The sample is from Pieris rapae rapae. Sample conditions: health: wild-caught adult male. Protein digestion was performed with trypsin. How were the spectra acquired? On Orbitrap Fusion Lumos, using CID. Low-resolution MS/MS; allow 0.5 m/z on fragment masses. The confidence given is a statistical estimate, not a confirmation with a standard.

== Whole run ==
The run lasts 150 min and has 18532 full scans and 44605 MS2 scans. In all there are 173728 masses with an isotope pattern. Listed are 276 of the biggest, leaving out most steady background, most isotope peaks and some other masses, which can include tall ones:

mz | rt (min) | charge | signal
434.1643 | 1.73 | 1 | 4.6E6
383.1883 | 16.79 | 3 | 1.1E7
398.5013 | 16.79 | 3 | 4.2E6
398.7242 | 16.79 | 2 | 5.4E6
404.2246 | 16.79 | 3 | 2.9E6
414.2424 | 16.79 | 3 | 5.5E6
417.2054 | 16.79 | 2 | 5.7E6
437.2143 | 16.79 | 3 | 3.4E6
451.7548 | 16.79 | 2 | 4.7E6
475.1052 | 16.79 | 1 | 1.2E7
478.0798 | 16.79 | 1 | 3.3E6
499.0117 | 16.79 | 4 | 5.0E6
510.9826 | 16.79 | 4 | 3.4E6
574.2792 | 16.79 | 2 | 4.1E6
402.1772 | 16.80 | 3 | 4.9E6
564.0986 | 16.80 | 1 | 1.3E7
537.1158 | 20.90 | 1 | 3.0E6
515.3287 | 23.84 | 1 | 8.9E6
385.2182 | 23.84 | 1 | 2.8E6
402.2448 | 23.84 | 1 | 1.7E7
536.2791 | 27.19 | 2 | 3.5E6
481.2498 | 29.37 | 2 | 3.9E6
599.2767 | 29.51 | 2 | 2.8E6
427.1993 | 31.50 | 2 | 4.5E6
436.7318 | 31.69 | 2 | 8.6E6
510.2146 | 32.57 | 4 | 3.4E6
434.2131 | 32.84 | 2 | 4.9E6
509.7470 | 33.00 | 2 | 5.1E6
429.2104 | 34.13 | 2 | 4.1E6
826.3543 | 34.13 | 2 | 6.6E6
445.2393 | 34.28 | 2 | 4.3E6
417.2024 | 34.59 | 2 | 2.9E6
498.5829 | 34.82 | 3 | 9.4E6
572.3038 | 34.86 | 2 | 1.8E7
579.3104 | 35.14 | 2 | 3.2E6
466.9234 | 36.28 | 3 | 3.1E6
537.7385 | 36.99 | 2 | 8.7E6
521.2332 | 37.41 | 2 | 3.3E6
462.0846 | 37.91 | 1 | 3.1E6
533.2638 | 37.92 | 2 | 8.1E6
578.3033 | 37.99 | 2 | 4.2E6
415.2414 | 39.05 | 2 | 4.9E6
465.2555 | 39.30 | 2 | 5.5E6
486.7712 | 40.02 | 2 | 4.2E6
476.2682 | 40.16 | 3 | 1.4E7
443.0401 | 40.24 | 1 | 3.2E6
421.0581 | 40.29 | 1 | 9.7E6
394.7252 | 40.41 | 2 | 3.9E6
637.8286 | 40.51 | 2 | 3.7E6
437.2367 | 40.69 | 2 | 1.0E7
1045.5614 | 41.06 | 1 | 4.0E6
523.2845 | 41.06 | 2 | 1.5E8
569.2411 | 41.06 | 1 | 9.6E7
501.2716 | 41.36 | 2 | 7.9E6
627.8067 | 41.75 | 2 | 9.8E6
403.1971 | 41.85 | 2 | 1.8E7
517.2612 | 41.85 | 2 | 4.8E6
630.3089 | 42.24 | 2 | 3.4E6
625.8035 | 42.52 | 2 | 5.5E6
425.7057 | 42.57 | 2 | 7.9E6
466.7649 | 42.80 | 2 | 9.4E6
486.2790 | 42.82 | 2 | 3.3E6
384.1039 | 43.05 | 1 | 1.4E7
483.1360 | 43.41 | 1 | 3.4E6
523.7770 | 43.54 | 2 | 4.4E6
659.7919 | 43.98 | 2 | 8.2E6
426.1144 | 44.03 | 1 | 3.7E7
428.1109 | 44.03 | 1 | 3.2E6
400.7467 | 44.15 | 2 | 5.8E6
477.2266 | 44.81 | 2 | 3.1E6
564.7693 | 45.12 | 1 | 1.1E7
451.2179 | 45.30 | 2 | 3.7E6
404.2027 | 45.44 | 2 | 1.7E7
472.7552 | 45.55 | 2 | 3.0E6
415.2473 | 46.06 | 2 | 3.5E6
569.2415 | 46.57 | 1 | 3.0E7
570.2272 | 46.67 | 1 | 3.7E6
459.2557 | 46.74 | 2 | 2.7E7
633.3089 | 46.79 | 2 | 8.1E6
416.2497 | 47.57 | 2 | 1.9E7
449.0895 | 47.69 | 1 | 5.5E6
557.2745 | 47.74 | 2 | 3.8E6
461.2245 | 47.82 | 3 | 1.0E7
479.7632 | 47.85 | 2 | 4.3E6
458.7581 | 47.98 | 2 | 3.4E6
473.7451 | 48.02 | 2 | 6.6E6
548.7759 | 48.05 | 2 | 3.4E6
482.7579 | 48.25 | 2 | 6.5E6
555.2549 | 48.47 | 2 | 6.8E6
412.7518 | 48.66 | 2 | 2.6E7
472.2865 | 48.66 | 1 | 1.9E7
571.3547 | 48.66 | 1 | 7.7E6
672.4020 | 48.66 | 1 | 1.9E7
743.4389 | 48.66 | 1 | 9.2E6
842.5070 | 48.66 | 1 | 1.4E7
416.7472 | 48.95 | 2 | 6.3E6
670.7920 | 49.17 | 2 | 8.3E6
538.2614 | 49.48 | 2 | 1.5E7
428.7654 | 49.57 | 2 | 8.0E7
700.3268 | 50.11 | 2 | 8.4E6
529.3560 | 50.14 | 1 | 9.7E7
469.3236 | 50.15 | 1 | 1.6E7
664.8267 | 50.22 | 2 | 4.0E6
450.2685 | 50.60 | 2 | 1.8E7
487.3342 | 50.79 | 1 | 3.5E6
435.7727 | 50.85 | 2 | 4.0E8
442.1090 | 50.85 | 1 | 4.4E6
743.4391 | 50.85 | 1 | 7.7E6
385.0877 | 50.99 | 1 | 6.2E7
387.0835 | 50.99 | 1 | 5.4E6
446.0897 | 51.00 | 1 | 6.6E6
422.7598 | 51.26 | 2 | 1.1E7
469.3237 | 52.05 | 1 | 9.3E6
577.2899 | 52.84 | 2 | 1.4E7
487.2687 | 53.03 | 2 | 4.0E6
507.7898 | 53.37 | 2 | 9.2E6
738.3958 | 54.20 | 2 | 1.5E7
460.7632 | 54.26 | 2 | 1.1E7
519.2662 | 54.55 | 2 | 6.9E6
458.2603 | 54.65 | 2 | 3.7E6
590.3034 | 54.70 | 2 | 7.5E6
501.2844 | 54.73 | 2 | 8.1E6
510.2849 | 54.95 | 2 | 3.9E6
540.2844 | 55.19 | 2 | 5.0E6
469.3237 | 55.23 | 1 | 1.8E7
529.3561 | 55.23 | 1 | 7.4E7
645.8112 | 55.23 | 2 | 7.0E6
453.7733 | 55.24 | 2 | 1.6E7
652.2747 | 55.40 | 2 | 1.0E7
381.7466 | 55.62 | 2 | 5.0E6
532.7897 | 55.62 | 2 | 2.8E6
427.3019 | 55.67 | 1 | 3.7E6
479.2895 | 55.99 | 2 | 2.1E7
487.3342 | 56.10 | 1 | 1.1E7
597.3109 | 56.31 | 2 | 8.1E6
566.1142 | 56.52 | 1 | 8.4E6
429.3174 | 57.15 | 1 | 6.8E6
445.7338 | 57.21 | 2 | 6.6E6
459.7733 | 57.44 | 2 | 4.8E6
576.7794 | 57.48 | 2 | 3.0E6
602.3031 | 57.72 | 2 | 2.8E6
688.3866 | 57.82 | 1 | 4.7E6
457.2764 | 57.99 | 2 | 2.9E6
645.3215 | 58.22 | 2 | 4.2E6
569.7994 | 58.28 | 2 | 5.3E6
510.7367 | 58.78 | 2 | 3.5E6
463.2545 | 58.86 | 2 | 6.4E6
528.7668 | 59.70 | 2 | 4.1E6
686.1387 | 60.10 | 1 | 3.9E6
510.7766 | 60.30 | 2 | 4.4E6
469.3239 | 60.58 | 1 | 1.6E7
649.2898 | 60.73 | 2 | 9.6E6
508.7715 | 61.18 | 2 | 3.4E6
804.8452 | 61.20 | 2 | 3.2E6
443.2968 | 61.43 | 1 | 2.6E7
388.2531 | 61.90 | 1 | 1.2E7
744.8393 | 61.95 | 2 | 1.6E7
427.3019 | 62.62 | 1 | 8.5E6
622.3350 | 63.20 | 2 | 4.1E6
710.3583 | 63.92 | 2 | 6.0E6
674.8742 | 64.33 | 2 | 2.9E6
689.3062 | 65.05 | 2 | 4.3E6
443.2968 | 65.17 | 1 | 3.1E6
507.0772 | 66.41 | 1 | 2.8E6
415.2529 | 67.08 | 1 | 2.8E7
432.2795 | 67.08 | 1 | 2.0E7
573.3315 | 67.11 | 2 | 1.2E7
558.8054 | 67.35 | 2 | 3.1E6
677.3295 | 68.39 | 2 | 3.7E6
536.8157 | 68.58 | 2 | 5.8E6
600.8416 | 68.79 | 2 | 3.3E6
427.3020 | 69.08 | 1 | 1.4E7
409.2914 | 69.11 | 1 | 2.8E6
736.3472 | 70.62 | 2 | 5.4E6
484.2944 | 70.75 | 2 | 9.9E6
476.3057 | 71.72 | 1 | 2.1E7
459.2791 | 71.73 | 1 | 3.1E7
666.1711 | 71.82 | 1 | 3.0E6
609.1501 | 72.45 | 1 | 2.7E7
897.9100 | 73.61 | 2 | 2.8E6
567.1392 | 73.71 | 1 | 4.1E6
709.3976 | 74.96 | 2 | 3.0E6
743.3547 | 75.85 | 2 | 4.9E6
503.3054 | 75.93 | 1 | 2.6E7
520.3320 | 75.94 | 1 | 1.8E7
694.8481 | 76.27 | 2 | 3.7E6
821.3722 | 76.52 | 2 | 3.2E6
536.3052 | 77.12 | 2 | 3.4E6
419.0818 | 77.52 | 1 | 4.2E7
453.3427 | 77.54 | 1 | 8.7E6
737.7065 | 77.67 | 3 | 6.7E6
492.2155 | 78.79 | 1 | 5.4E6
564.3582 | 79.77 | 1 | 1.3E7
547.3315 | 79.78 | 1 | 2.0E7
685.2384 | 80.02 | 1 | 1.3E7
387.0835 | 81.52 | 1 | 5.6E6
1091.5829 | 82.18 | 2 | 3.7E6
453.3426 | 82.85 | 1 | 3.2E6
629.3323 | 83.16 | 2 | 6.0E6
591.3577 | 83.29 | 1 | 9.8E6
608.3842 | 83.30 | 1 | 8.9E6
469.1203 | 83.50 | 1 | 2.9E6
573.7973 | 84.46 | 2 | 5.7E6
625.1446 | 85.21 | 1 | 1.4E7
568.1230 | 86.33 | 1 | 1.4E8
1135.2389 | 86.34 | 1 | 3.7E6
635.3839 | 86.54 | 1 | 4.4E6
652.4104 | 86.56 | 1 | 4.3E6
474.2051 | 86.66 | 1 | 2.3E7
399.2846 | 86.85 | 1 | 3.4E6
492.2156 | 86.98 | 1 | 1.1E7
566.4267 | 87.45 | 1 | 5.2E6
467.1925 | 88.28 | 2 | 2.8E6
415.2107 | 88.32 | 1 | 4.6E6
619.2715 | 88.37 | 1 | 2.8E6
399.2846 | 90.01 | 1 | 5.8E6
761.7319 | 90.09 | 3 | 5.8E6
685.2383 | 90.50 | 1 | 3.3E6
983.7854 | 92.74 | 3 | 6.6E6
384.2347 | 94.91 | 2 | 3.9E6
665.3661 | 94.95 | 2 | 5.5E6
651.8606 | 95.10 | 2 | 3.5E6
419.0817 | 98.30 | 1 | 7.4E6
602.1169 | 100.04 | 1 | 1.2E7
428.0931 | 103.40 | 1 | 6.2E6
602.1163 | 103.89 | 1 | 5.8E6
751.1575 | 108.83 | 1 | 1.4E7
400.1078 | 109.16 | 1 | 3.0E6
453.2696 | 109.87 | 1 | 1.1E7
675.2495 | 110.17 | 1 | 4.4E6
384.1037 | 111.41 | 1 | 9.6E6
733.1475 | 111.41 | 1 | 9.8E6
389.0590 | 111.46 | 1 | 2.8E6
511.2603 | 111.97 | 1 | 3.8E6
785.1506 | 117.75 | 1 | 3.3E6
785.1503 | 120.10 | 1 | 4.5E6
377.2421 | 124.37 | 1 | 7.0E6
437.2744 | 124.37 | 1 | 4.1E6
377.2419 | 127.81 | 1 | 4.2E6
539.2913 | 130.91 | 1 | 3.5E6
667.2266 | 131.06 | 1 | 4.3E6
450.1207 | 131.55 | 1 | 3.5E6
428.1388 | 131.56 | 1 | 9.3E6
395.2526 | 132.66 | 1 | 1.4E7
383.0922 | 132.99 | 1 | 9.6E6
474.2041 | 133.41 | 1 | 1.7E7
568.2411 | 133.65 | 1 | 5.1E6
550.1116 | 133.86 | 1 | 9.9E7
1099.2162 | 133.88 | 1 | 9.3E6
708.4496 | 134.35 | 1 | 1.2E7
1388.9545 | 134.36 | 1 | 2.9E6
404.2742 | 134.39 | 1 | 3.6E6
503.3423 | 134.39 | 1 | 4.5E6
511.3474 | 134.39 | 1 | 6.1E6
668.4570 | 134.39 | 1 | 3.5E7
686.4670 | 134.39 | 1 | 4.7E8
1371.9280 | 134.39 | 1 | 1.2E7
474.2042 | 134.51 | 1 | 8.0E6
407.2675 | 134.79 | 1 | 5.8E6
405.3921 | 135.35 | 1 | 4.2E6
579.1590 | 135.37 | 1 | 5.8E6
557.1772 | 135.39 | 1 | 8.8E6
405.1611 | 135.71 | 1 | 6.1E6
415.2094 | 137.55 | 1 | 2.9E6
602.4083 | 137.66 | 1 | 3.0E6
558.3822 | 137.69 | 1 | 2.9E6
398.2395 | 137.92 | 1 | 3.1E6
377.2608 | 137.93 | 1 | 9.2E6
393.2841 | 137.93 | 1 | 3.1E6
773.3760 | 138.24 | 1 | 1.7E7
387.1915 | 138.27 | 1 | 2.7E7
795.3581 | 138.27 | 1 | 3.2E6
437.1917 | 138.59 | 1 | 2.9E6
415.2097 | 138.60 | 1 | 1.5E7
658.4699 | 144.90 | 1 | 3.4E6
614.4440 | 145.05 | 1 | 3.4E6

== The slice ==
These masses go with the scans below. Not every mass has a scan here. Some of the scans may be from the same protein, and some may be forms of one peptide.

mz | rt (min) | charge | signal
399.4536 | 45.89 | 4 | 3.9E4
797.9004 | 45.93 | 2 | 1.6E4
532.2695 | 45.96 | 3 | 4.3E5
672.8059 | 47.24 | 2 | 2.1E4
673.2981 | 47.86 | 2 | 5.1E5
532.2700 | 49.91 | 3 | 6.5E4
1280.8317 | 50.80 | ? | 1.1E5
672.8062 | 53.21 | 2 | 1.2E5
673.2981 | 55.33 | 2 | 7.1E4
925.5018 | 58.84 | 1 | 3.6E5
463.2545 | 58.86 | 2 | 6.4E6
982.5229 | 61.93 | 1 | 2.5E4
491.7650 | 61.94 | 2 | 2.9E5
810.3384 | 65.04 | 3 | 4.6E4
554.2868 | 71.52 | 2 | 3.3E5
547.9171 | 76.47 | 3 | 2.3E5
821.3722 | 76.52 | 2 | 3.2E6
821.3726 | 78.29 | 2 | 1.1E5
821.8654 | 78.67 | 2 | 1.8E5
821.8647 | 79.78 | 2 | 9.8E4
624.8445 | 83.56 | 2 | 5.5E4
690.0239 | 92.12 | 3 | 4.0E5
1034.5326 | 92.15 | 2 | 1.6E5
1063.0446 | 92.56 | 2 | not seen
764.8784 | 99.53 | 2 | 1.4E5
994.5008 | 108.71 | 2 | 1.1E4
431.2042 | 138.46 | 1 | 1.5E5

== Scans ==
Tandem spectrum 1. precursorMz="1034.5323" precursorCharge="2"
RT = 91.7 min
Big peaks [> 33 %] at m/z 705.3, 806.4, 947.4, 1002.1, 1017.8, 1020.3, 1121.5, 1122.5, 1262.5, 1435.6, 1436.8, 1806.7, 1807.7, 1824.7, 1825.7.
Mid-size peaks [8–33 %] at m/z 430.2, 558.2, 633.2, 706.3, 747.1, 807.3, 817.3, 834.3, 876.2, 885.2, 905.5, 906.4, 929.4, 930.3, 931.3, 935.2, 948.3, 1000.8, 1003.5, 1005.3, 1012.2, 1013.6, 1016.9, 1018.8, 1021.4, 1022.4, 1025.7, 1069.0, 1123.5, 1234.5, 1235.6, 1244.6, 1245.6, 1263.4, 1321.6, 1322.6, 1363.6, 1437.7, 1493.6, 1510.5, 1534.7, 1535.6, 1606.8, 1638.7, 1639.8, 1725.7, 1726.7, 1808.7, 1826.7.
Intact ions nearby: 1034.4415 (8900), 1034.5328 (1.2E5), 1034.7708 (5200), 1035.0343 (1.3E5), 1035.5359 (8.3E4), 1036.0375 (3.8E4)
Rank 1: GIEYAVNSITDVTFQSVPK
Estimated confidence: confident
Annotated peaks:
y4	430.2
y5 +Q	558.2
y6 +F	705.3
y7 +T	806.4
y8 +V	905.5
y9 +D	1020.3
y10 +T	1121.5
y11 +I	1234.5
y12 +S	1321.6
y13 +N	1435.6
y14 +V	1534.7
b6	633.2
b8 +NS	834.3
b9 +I	947.4
b12 +TDV	1262.5
b13 +T	1363.6
b14 +F	1510.5
b15 +Q	1638.7
b16 +S	1725.7
b17 +V	1824.7
y9-NH3	1003.5
b8-NH3	817.3
b9-H2O	929.4
b9-NH3	930.3
b12-H2O	1244.6
b12-NH3	1245.6
b14-NH3	1493.6
parent-H2O 2+	1025.7
y6 13C	706.3
y7 13C	807.3
y8 13C	906.4
b9-NH3 13C	931.3
b9 13C	948.3
y9 13C	1021.4
y10 13C	1122.5
b12 13C	1263.4
y12 13C	1322.6
y13 13C	1436.8
b15 13C	1639.8

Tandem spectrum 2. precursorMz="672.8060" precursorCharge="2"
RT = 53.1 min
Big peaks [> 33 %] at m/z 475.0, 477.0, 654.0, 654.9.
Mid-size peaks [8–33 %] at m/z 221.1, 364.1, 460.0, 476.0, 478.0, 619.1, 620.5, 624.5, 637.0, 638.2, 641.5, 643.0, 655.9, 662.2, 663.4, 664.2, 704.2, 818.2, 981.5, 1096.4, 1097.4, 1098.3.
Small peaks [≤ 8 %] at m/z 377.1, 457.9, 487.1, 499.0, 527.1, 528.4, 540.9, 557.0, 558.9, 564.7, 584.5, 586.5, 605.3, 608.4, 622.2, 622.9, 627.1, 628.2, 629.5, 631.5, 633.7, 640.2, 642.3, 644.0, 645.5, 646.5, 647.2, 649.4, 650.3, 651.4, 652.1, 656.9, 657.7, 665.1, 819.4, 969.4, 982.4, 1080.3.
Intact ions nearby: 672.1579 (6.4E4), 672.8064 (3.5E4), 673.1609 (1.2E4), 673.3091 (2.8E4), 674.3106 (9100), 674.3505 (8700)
Rank 1: TFDYNGGNVETK
Estimated confidence: confident
Annotated peaks:
y3 +ETK	377.1
y6 +GNV	647.2
y7 +G	704.2
y8 +N	818.2
y9 +Y	981.5
y10 +D	1096.4
y11 2+ +F	622.2
b3 +TFD	364.1
b4 +Y	527.1
b10	1097.4
b10-NH3	1080.3
a2	221.1
y8 13C	819.4
y9 13C	982.4
b10 13C	1098.3

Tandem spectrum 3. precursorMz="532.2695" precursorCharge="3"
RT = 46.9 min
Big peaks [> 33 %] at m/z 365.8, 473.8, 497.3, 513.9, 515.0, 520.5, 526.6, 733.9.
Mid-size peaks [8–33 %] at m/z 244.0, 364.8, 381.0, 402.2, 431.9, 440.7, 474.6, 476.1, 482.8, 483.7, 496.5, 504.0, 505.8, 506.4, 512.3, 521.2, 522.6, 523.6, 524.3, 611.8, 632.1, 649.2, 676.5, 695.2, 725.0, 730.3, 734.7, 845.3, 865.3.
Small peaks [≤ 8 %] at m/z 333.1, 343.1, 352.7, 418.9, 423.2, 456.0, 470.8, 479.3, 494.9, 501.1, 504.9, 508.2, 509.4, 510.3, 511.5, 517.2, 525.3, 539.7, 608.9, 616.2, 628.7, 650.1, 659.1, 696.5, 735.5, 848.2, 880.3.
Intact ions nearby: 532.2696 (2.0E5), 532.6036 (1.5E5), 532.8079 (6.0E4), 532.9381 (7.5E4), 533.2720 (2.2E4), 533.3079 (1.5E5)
Rank 1: KDEFETDNDLLKK
Estimated confidence: confident
Annotated peaks:
y5	616.2
y6 +N	730.3
y6 2+	365.8
y7 +D	845.3
y7 2+	423.2
y8 2+ +T	473.8
y10 2+ +FE	611.8
y11 2+ +E	676.5
y12 2+ +D	733.9
b2 +KD	244.0
b5 +EFE	649.2
b7 +TD	865.3
b5-NH3	632.1
b12 2+ or y12-H2O 2+	725.0
parent-H2O 3+	526.6
b5 13C	650.1

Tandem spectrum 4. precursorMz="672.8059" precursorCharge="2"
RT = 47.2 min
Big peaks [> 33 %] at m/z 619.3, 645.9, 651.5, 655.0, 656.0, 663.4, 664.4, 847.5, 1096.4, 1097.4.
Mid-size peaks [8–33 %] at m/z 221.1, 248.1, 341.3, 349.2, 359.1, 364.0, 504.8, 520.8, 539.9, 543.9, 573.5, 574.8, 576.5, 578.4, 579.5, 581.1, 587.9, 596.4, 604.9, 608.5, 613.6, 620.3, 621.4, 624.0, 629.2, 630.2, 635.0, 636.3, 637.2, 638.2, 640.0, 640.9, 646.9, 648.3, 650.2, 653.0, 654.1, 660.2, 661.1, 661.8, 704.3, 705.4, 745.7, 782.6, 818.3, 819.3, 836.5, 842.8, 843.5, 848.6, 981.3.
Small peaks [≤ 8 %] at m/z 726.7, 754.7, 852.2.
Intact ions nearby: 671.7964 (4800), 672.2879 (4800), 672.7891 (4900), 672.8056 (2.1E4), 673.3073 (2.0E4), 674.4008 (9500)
The same precursor as scan 2, but 6 min earlier. Recurring here: that scan's b3, b10, y7, y8, y9 and y10.
Rank 1: TFDYNGGNVETK
Estimated confidence: confident
Annotated peaks:
y2 +TK	248.1
y7	704.3
y8 +N	818.3
y9 +Y	981.3
y10 +D	1096.4
b3 +TFD	364.0
b10	1097.4
y3-H2O	359.1
y6-NH3	630.2
b5-NH3	624.0
b8-NH3	852.2
a2	221.1
parent-H2O 2+	663.4
y8 13C	819.3

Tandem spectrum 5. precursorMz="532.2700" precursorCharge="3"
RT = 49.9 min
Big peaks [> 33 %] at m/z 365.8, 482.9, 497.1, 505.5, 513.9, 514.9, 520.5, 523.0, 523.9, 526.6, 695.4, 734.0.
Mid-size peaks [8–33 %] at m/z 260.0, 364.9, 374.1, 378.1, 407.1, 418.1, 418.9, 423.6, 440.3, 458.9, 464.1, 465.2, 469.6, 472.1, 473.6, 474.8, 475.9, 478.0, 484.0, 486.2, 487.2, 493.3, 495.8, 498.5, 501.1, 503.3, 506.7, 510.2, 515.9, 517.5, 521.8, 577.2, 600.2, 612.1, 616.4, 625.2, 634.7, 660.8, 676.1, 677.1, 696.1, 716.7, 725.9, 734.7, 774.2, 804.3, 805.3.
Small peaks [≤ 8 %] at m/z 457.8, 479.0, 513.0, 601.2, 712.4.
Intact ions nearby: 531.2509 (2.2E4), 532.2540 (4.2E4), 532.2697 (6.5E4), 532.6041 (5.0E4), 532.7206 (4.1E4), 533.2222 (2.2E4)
Same precursor as scan 3, but 3 min later. The peaks in common include scan 3's y5, y6 2+, y10 2+ and y12 2+.
Rank 1: KDEFETDNDLLKK
Estimated confidence: confident
Annotated peaks:
y4	501.1
y5 +D	616.4
y6 2+ +N	365.8
y10 2+	612.1
y12 2+ +DE	734.0
b4	520.5
b11 2+	660.8
y6-H2O	712.4
parent-H2O 3+	526.6

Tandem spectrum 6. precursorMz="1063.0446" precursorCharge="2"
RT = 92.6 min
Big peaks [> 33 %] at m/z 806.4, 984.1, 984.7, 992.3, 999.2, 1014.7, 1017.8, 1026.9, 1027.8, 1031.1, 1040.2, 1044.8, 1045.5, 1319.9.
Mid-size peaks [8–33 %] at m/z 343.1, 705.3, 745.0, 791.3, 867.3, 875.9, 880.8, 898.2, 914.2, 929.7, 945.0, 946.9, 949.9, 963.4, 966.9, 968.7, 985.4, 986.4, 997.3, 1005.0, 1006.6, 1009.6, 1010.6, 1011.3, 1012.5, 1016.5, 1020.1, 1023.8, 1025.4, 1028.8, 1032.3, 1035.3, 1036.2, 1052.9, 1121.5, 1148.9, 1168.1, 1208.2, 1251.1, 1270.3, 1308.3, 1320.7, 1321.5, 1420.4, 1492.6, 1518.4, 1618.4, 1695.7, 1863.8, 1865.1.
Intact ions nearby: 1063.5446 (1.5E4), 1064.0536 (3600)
Rank 1: (cam)-GIEYAVNSITDVTFQSVPK
Estimated confidence: doubtful
Annotated peaks:
y3 +VPK	343.1
y6 +FQS	705.3
y7 +T	806.4
y10 +TDV	1121.5
y17 2+	949.9
b12	1319.9
b15 +TFQ	1695.7
y18-H2O 2+	997.3
b17-NH3	1865.1

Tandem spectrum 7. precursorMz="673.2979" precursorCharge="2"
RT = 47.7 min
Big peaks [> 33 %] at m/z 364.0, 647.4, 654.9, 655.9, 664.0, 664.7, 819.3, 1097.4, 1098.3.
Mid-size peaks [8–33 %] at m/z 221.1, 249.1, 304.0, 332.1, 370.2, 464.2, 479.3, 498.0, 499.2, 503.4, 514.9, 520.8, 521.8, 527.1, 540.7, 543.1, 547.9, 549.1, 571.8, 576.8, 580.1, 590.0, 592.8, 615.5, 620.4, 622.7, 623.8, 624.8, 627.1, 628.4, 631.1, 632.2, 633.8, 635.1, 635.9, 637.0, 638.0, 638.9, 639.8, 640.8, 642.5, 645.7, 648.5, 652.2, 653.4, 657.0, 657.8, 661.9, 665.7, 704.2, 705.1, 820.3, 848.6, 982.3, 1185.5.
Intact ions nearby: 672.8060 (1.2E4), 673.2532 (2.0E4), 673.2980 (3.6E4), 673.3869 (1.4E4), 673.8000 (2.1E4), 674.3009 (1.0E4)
Relative to scan 2, this peptide measures about 0.98 Da heavier. Shared peaks include scan 2's b3, b4, y6, y7 and y11 2+.
Rank 1: TFDYN(deam)GGNVETK
Estimated confidence: fairly confident
Annotated peaks:
y6	647.4
y7 +G	704.2
y8 +N(deam)	819.3
y9 +Y	982.3
y10 +D	1097.4
y10 2+	549.1
y11 2+ +F	622.7
b2 +TF	249.1
b3 +D	364.0
b4 +Y	527.1
a2	221.1
a4	499.2
parent-H2O 2+	664.0
y6 13C	648.5
y8 13C	820.3

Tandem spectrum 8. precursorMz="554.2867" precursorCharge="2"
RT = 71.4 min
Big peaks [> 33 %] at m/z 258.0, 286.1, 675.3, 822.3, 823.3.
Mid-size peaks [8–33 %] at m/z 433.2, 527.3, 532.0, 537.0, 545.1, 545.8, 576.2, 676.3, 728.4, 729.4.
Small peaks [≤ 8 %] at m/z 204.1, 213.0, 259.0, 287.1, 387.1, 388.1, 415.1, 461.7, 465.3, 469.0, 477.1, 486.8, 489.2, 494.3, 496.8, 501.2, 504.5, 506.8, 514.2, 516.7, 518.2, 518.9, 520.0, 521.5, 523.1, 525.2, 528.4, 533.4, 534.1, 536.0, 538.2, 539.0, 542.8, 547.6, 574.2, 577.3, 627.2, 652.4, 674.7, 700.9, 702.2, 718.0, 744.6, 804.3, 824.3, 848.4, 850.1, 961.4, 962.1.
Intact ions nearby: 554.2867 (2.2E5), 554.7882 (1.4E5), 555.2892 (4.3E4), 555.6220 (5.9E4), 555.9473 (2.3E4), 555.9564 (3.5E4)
Rank 1: (cam)-DLFVSNDLK
Estimated confidence: tentative
Annotated peaks:
y4	489.2
y5 +S	576.2
y6 +V	675.3
y7 +F	822.3
b2 +(cam)-DL	286.1
b3 +F	433.2
b7	848.4
b8 +L	961.4
b3-H2O	415.1
a2	258.0
parent-H2O 2+	545.1
y5 13C	577.3
y6 13C	676.3
y7 13C	823.3

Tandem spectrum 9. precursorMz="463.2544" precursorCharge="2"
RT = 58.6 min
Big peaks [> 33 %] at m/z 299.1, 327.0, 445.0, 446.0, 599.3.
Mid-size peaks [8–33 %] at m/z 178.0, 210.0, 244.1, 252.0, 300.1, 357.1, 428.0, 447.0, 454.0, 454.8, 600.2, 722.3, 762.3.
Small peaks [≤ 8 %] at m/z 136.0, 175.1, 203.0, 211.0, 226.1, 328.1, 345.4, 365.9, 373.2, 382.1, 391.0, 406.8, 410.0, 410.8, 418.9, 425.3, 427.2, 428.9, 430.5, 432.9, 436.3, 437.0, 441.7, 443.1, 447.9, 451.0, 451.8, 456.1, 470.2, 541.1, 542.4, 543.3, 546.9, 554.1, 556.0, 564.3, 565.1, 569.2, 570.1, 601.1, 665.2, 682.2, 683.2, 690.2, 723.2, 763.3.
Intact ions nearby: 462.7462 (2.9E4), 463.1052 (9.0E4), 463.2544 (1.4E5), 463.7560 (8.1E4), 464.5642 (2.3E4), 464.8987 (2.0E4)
Rank 1: YYEILPK
Estimated confidence: fairly confident
Annotated peaks:
y2 +PK	244.1
y3 +L	357.1
y4 +I	470.2
y5 +E	599.3
y6 +Y	762.3
b2 +YY	327.0
b3 +E	456.1
b4 +I	569.2
b5 +L	682.2
a2	299.1
a3	428.0
parent-H2O 2+	454.0
y5 13C	600.2
b5 13C	683.2
y6 13C	763.3

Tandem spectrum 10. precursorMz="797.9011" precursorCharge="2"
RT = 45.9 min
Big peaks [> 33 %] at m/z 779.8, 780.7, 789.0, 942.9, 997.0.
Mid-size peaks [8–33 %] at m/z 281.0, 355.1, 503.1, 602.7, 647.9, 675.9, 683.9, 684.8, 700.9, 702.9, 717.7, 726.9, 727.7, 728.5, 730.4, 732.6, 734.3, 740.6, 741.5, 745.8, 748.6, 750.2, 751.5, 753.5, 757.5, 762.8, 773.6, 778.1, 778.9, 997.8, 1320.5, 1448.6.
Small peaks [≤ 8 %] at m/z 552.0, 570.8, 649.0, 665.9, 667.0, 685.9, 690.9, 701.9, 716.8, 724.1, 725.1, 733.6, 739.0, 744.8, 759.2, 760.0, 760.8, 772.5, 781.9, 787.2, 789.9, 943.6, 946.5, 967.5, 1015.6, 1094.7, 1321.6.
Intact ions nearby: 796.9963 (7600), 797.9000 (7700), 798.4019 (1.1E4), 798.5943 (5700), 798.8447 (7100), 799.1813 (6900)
Rank 1: KDEFETDNDLLKK
Estimated confidence: confident
Annotated peaks:
y6	730.4
y8 +TD	946.5
b6	750.2
b11	1320.5
b12 +K	1448.6
b3-H2O	355.1
b4-NH3	503.1
parent-H2O 2+	789.0
b11 13C	1321.6

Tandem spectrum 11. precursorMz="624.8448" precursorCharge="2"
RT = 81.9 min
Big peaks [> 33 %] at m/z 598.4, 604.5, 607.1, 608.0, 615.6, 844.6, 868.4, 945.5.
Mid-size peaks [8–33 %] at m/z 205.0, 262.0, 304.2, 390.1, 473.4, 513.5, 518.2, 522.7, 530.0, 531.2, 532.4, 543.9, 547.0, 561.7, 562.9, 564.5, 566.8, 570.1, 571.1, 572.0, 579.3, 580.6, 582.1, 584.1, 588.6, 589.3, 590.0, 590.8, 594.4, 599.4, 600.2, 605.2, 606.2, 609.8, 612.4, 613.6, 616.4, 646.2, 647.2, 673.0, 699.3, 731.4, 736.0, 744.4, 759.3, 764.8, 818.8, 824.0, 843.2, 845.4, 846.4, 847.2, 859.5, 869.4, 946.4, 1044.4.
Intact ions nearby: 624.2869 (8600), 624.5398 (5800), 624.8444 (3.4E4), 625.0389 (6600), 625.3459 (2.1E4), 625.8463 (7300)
Rank 1: GFVVDILDKDK
Estimated confidence: confident
Annotated peaks:
y2 +DK	262.0
y3 +K	390.1
y6 +ILD	731.4
y7 +D	846.4
y8 +V	945.5
y8 2+	473.4
y9 +V	1044.4
y9 2+	522.7
b2 +GF	205.0
b3 +V	304.2
b5 +VD	518.2
b7 +IL	744.4
b8 +D	859.5
parent-H2O 2+	615.6
y8 13C	946.4

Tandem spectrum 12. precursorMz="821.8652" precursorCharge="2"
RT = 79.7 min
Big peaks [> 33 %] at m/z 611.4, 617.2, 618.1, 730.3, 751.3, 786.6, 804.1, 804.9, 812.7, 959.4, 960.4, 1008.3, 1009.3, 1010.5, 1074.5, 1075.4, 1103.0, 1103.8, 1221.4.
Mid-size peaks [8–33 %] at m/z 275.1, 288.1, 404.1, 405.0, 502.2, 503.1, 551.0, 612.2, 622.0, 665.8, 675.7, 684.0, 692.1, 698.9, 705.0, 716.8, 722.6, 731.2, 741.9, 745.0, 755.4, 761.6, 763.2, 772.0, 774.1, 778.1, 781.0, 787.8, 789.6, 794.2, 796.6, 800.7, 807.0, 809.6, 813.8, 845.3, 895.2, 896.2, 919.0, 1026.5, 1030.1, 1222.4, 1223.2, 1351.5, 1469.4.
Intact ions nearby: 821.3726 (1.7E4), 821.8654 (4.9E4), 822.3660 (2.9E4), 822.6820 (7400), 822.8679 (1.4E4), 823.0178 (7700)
Rank 1: EYEFDNN(deam)IDDVIR
Estimated confidence: leaning
Runners-up: EYEFDN(deam)NIDDVIR - doubtful
Same sequence; the site is what is uncertain.
Annotated peaks (best match):
y2 +IR	288.1
y4 +DV	502.2
y5 +D	617.2
y6 +I	730.3
y7 +N(deam)	845.3
y8 +N	959.4
y9 +D	1074.5
y10 +F	1221.4
y10 2+	611.4
y11 2+ +E	675.7
b2-H2O	275.1
b3-H2O	404.1
b4-H2O	551.0
b7-H2O	895.2
b8-H2O	1008.3
parent-H2O 2+	812.7
y8 13C	960.4
y9 13C	1075.4
y10 13C	1222.4

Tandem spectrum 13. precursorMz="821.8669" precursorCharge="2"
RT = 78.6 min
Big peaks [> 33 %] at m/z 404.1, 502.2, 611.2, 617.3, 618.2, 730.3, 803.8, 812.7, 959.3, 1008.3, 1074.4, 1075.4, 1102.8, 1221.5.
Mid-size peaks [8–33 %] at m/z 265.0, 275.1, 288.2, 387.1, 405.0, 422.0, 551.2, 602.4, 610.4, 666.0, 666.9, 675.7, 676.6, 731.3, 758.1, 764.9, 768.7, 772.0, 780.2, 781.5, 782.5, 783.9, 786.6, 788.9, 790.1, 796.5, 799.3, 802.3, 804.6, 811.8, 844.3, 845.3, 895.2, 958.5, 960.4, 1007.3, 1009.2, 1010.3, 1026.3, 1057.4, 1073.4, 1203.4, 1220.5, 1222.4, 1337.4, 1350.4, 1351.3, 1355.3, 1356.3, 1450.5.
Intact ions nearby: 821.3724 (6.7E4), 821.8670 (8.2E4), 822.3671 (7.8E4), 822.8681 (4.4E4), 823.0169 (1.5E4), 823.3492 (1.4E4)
Rank 1: EYEFDN(deam)NIDDVIR
Estimated confidence: leaning
Runners-up: EYEFDNN(deam)IDDVIR - doubtful
Same sequence; the site is what is uncertain.
Annotated peaks (best match):
y2 +IR	288.2
y3 +V	387.1
y4 +D	502.2
y5 +D	617.3
y6 +I	730.3
y7 +N	844.3
y8 +N(deam)	959.3
y9 +D	1074.4
y10 +F	1221.5
y10 2+	611.2
y11 2+ +E	675.7
b3 +EYE	422.0
b6 +FDN(deam)	799.3
b8 +NI	1026.3
b11 +DDV	1355.3
y10-H2O	1203.4
y10-H2O 2+	602.4
b2-H2O	275.1
b3-H2O	404.1
b4-H2O	551.2
b7-H2O	895.2
b8-H2O	1008.3
b11-H2O	1337.4
b12-H2O	1450.5
a2	265.0
parent-H2O 2+	812.7
b3-H2O 13C	405.0
y5 13C	618.2
y6 13C	731.3
y8 13C	960.4
y9 13C	1075.4
y10 13C	1222.4

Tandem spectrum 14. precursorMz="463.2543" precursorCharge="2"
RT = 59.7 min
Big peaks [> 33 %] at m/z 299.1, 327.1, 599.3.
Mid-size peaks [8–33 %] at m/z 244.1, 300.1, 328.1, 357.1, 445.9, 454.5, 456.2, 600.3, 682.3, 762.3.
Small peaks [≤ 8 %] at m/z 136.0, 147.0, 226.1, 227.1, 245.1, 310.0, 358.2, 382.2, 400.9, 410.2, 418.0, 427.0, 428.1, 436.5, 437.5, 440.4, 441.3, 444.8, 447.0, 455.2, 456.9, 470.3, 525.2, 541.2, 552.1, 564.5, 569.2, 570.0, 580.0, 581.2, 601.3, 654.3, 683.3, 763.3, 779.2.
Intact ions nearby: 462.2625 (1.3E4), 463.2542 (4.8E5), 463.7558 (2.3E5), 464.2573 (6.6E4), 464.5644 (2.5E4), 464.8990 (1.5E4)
Same precursor as scan 9. Recurring here: that scan's b3, b4, b5, y2, y3, y4, y5 and y6.
Rank 1: YYEILPK
Estimated confidence: confident
Annotated peaks:
y2 +PK	244.1
y3 +L	357.1
y4 +I	470.3
y5 +E	599.3
y6 +Y	762.3
b2 +YY	327.1
b3 +E	456.2
b4 +I	569.2
b5 +L	682.3
y2-H2O	226.1
y5-H2O	581.2
a2	299.1
a5	654.3
parent-H2O 2+	454.5
y3 13C	358.2
b4 13C	570.0
y5 13C	600.3
b5 13C	683.3
y6 13C	763.3

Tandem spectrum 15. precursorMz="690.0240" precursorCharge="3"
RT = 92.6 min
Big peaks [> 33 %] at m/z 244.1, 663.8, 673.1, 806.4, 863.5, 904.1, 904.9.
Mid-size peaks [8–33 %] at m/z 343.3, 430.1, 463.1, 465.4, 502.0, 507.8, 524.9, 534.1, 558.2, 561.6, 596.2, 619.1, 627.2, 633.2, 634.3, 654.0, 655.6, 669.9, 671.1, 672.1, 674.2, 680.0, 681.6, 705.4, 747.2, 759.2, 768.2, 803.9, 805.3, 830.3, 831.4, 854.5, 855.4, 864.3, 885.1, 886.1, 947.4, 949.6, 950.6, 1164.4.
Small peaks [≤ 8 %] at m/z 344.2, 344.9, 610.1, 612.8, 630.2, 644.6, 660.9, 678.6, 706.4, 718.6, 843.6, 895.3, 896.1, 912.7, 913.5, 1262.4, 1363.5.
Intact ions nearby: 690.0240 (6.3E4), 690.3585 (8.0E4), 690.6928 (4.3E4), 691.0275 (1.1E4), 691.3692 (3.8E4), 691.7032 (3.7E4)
Same neutral mass as scan 1, in a different charge state. The peaks in common include scan 1's b6, b9, b13, y4, y5, y6 and y7.
Rank 1: GIEYAVNSITDVTFQSVPK
Estimated confidence: confident
Annotated peaks:
y2 +PK	244.1
y3 +V	343.3
y4 +S	430.1
y5 +Q	558.2
y6 +F	705.4
y7 +T	806.4
y10 2+ +TDV	561.6
y13 2+ +NSI	718.6
y14 2+ +V	768.2
y15 2+ +A	803.9
y16 2+ +Y	885.1
y17 2+ +E	949.6
b4	463.1
b5 +A	534.1
b6 +V	633.2
b9 +NSI	947.4
b10 2+ +T	524.9
b13 +DVT	1363.5
b16 2+ +FQS	863.5
b9-H2O 2+	465.4
b16-H2O 2+	854.5
b17-H2O 2+	904.1
b7 or b14-H2O 2+	747.2
y6 13C	706.4

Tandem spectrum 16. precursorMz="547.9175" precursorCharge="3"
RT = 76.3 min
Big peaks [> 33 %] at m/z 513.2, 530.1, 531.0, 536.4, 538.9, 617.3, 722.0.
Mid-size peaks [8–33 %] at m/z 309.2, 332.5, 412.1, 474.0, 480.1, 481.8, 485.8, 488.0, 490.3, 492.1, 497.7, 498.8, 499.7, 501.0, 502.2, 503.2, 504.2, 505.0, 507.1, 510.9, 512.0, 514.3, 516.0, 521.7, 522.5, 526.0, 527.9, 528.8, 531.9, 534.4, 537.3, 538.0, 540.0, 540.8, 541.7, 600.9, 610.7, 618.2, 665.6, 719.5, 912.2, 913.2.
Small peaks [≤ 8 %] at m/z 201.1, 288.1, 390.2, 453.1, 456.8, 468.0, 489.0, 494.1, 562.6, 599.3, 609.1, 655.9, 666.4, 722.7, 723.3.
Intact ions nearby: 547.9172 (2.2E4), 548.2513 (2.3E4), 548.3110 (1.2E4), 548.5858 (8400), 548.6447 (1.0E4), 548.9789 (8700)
Rank 1: EYEFDNNIDDVIR
Estimated confidence: confident
Annotated peaks:
y2 +IR	288.1
y5 +DDV	617.3
y5 2+	309.2
y8 2+ +NNI	480.1
y10 2+ +FD	610.7
b7	912.2
b7 2+	456.8
b8 2+ +I	513.2
y5-H2O	599.3
y5 13C	618.2

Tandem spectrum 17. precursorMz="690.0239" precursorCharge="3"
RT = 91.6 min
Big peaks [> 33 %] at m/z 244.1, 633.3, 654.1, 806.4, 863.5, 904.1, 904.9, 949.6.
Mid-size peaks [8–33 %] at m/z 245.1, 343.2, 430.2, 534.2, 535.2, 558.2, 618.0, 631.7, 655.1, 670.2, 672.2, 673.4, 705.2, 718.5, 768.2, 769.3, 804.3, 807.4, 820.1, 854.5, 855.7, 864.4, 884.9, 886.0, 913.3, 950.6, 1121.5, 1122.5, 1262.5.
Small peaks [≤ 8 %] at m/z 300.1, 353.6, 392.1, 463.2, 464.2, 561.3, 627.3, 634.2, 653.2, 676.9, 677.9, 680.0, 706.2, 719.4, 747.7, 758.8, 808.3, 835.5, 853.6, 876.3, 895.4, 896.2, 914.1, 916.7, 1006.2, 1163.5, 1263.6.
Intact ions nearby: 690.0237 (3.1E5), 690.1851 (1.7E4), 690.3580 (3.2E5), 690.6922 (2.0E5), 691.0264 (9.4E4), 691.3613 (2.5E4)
The same neutral mass as scan 1, at another charge and at about the same time. Recurring here: scan 1's b6, b12, y4, y5, y6, y7 and y10.
Rank 1: GIEYAVNSITDVTFQSVPK
Estimated confidence: confident
Annotated peaks:
y2 +PK	244.1
y3 +V	343.2
y4 +S	430.2
y5 +Q	558.2
y6 +F	705.2
y7 +T	806.4
y10 +TDV	1121.5
y10 2+	561.3
y11 2+ +I	618.0
y13 2+ +NS	718.5
y14 2+ +V	768.2
y16 2+ +YA	884.9
y17 2+ +E	949.6
y18 2+ +I	1006.2
b3 +GIE	300.1
b4 +Y	463.2
b5 +A	534.2
b6 +V	633.3
b11	1163.5
b12 +V	1262.5
b12 2+	631.7
b15 2+ +TFQ	820.1
b16 2+ +S	863.5
b17 2+ +V	913.3
y14-H2O 2+	758.8
b16-H2O 2+	854.5
b17-H2O 2+	904.1
b6 13C	634.2
y6 13C	706.2
y7 13C	807.4
b12 13C	1263.6

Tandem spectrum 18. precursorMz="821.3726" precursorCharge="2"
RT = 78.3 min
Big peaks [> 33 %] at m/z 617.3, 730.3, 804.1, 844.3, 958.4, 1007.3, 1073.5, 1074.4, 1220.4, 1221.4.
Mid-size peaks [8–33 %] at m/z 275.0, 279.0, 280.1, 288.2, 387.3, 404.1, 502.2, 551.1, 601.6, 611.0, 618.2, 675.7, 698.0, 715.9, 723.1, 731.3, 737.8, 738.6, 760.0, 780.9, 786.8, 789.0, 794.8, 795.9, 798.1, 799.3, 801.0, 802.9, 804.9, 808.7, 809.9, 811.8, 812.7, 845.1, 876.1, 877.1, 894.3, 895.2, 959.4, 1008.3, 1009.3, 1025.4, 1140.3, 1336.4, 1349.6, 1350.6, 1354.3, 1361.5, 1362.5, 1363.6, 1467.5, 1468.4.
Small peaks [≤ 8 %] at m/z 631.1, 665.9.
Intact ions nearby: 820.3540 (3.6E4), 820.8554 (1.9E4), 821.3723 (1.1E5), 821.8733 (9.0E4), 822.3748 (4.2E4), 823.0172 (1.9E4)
Same neutral mass as scan 16, in a different charge state, but 2 min later. Shared peaks include scan 16's y2, y5 and y10 2+.
Rank 1: EYEFDNNIDDVIR
Estimated confidence: confident
Annotated peaks:
y2 +IR	288.2
y3 +V	387.3
y4 +D	502.2
y5 +D	617.3
y6 +I	730.3
y7 +N	844.3
y8 +N	958.4
y9 +D	1073.5
y10 +F	1220.4
y10 2+	611.0
y11 +E	1349.6
b6	798.1
b8 +NI	1025.4
b9 +D	1140.3
b11 +DV	1354.3
b12 +I	1467.5
b2-H2O	275.0
b3-H2O	404.1
b4-H2O	551.1
b5-H2O	665.9
b7-H2O	894.3
b8-H2O	1007.3
b11-H2O	1336.4
y5 13C	618.2
y6 13C	731.3
b7-H2O 13C	895.2
y8 13C	959.4
b8-H2O 13C	1008.3
y10 13C	1221.4

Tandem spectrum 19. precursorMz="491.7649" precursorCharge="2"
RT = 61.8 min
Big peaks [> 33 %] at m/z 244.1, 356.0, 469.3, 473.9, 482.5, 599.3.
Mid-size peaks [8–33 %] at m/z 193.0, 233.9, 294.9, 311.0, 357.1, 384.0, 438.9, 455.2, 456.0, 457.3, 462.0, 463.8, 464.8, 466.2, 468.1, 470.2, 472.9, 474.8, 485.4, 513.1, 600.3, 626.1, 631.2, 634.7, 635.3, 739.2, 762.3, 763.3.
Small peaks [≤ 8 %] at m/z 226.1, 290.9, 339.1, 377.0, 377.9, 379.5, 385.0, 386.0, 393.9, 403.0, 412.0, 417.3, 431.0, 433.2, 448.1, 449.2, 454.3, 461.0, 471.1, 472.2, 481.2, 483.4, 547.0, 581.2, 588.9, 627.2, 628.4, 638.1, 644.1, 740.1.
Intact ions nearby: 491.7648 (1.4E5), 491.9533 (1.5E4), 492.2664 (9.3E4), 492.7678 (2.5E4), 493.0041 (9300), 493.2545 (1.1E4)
Against scan 9, the neutral mass is about 57.02 Da heavier. Recurring here: that scan's y2, y4, y5 and y6. Shifted by that mass: scan 9's b2 to 384.0, b3 to 513.1, b4 to 626.1, b5 to 739.2.
Rank 1: (cam)-YYEILPK
Estimated confidence: fairly confident
Annotated peaks:
y2 +PK	244.1
y4 +IL	470.2
y5 +E	599.3
y6 +Y	762.3
b2 +(cam)-YY	384.0
b3 +E	513.1
b4 +I	626.1
b5 +L	739.2
y2-H2O	226.1
y3-H2O	339.1
y5-H2O	581.2
a1	193.0
a2	356.0
parent-H2O 2+	482.5
y4 13C	471.1
y5 13C	600.3
b4 13C	627.2
b5 13C	740.1

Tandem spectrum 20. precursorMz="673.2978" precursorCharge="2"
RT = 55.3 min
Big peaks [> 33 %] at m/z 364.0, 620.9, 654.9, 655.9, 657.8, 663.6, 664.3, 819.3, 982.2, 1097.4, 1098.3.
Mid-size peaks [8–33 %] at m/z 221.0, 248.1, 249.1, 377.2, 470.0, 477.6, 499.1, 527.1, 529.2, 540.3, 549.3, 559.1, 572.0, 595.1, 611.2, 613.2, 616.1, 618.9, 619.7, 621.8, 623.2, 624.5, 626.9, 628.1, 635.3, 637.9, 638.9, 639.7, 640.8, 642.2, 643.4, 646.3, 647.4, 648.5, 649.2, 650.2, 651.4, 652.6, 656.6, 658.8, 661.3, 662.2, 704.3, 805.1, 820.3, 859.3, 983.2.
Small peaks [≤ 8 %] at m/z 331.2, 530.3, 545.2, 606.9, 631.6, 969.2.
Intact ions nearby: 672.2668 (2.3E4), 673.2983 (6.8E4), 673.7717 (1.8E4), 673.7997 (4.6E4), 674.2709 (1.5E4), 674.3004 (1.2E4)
Same precursor as scan 7, but 8 min later. Recurring here: that scan's b3, b4, y6, y7, y8, y9, y10 and y10 2+.
Rank 1: TFDYN(deam)GGNVETK
Estimated confidence: confident
Annotated peaks:
y2 +TK	248.1
y3 +E	377.2
y6 +GNV	647.4
y7 +G	704.3
y8 +N(deam)	819.3
y9 +Y	982.2
y10 +D	1097.4
y10 2+	549.3
b2 +TF	249.1
b3 +D	364.0
b4 +Y	527.1
b5 +N(deam)	642.2
b9	969.2
a2	221.0
a4	499.1
parent-H2O 2+	664.3
y8 13C	820.3
y9 13C	983.2

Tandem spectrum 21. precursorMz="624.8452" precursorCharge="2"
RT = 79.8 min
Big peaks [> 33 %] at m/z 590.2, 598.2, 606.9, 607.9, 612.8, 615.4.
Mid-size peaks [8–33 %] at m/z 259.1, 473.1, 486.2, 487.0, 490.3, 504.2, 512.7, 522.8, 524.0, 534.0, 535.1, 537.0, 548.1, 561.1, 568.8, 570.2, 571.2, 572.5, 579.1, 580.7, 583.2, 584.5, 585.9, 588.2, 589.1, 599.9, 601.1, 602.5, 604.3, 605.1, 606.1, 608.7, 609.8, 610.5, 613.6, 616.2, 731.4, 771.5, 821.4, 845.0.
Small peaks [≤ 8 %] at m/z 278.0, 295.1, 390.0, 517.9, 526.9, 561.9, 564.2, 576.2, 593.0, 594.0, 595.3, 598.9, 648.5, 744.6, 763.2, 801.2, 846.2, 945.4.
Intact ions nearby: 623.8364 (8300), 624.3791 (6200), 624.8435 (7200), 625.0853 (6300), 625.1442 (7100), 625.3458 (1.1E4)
The same precursor as scan 11, but 2 min earlier. Recurring here: scan 11's b7, y6, y8 and y9 2+.
Rank 1: GFVVDILDKDK
Estimated confidence: fairly confident
Annotated peaks:
y6	731.4
y8 +VD	945.4
y9 2+ +V	522.8
b7	744.6
parent-H2O 2+	615.4

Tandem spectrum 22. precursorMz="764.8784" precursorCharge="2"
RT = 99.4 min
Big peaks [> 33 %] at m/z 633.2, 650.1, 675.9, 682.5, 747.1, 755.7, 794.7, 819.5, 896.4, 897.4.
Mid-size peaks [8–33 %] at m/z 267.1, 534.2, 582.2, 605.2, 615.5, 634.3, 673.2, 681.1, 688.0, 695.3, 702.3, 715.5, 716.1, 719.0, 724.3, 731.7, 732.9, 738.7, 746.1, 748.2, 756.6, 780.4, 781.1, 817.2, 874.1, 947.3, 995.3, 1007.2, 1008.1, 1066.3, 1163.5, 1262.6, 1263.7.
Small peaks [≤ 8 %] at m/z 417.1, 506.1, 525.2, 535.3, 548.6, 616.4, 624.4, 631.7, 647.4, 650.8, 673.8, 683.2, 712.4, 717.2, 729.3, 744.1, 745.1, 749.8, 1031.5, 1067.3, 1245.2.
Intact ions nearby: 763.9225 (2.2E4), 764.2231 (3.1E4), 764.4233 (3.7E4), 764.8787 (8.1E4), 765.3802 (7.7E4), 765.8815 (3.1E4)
Against scan 17, the neutral mass is about 539.31 Da lighter. The peaks in common include that scan's b5, b6, b11 and b12. Moved by the same mass: scan 17's y7 to 267.1 (y2 here), y10 to 582.2 (y5 here).
Rank 1: GIEYAVNSITDVTF
Estimated confidence: confident
Annotated peaks:
y2 +TF	267.1
y5 +TDV	582.2
y6 +I	695.3
y8 +NS	896.4
y9 +V	995.3
y10 +A	1066.3
b5	534.2
b6 +V	633.2
b9 +NSI	947.3
b11 +TD	1163.5
b12 +V	1262.6
b7-H2O	729.3
b8-NH3	817.2
b10-NH3	1031.5
a5	506.1
a6	605.2
parent-H2O 2+	755.7
b5 13C	535.3
b6 13C	634.3
y8 13C	897.4
y10 13C	1067.3
b12 13C	1263.7

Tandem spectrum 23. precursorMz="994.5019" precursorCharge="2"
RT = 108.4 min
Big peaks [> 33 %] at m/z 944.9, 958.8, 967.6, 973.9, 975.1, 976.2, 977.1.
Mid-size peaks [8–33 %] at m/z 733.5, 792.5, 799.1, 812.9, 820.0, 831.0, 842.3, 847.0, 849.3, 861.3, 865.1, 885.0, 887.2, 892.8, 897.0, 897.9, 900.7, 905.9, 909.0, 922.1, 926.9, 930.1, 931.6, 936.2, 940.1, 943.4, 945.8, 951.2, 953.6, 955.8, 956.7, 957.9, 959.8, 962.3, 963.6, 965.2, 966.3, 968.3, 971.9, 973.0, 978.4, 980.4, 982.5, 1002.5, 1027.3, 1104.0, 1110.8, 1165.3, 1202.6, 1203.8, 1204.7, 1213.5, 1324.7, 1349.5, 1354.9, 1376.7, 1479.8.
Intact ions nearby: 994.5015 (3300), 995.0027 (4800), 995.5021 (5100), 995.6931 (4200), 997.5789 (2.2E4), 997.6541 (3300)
Rank 1: NGPVEAAFTVYSDLLTYK
Estimated confidence: tentative
Runners-up: TTPVYTEKVAAMFRGC(cam)R selected as M+1 - doubtful
Another sequence also explains some of the peaks.
Annotated peaks (best match):
y8	1002.5
y10 +TV	1202.6
y11 +F	1349.5
y16 2+	909.0
b9	887.2
y10 13C	1203.8

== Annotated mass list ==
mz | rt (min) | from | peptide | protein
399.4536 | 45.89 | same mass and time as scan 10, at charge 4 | KDEFETDNDLLKK | Uncharacterized protein (A0A220K8M7)
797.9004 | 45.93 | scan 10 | KDEFETDNDLLKK | Uncharacterized protein (A0A220K8M7)
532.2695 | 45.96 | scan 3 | KDEFETDNDLLKK | Uncharacterized protein (A0A220K8M7)
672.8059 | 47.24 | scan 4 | TFDYNGGNVETK | Uncharacterized protein (A0A220K8M7)
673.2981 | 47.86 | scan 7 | TFDYN(deam)GGNVETK | Uncharacterized protein (A0A220K8M7)
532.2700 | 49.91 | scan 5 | KDEFETDNDLLKK | Uncharacterized protein (A0A220K8M7)
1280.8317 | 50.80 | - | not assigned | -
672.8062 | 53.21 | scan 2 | TFDYNGGNVETK | Uncharacterized protein (A0A220K8M7)
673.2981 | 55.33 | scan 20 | TFDYN(deam)GGNVETK | Uncharacterized protein (A0A220K8M7)
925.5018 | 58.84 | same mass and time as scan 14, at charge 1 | YYEILPK | Uncharacterized protein (A0A220K8M7)
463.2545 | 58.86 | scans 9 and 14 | YYEILPK | Uncharacterized protein (A0A220K8M7)
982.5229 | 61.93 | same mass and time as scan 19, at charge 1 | (cam)-YYEILPK | Uncharacterized protein (A0A220K8M7)
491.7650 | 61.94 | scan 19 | (cam)-YYEILPK | Uncharacterized protein (A0A220K8M7)
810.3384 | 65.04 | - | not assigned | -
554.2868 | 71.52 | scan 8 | (cam)-DLFVSNDLK (only a guess) | Uncharacterized protein (A0A220K8M7), if the peptide is right
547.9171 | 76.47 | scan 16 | EYEFDNNIDDVIR | Uncharacterized protein (A0A220K8M7)
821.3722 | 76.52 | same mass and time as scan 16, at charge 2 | EYEFDNNIDDVIR | Uncharacterized protein (A0A220K8M7)
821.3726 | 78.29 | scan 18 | EYEFDNNIDDVIR | Uncharacterized protein (A0A220K8M7)
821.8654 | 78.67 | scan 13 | EYEFDN(deam)NIDDVIR (site uncertain) | Uncharacterized protein (A0A220K8M7)
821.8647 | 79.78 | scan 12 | EYEFDNN(deam)IDDVIR (site uncertain) | Uncharacterized protein (A0A220K8M7)
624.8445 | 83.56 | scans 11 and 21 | GFVVDILDKDK | Uncharacterized protein (A0A220K8M7)
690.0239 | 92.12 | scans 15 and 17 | GIEYAVNSITDVTFQSVPK | Uncharacterized protein (A0A220K8M7)
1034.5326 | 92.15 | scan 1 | GIEYAVNSITDVTFQSVPK | Uncharacterized protein (A0A220K8M7)
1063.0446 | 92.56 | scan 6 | (cam)-GIEYAVNSITDVTFQSVPK (only a guess) | Uncharacterized protein (A0A220K8M7), if the peptide is right
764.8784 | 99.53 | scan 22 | GIEYAVNSITDVTF | Uncharacterized protein (A0A220K8M7)
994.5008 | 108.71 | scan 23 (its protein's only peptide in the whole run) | NGPVEAAFTVYSDLLTYK (only a guess) | Peptidase C1A papain C-terminal domain-containing protein (A0A9P0SRZ8), if the peptide is right (rests on one peptide)
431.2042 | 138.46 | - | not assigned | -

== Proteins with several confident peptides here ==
- Scans 1, 2, 3, 4, 5, 7, 9, 10, 11, 12, 13, 14, 15, 16, 17, 18, 19, 20, 21 and 22: 7 peptides of Uncharacterized protein (A0A220K8M7, Pieris rapae). These scans cover residues 129-173, 186-196 and 221-239 of its 247 residues. Scans 6 and 8 may belong here too.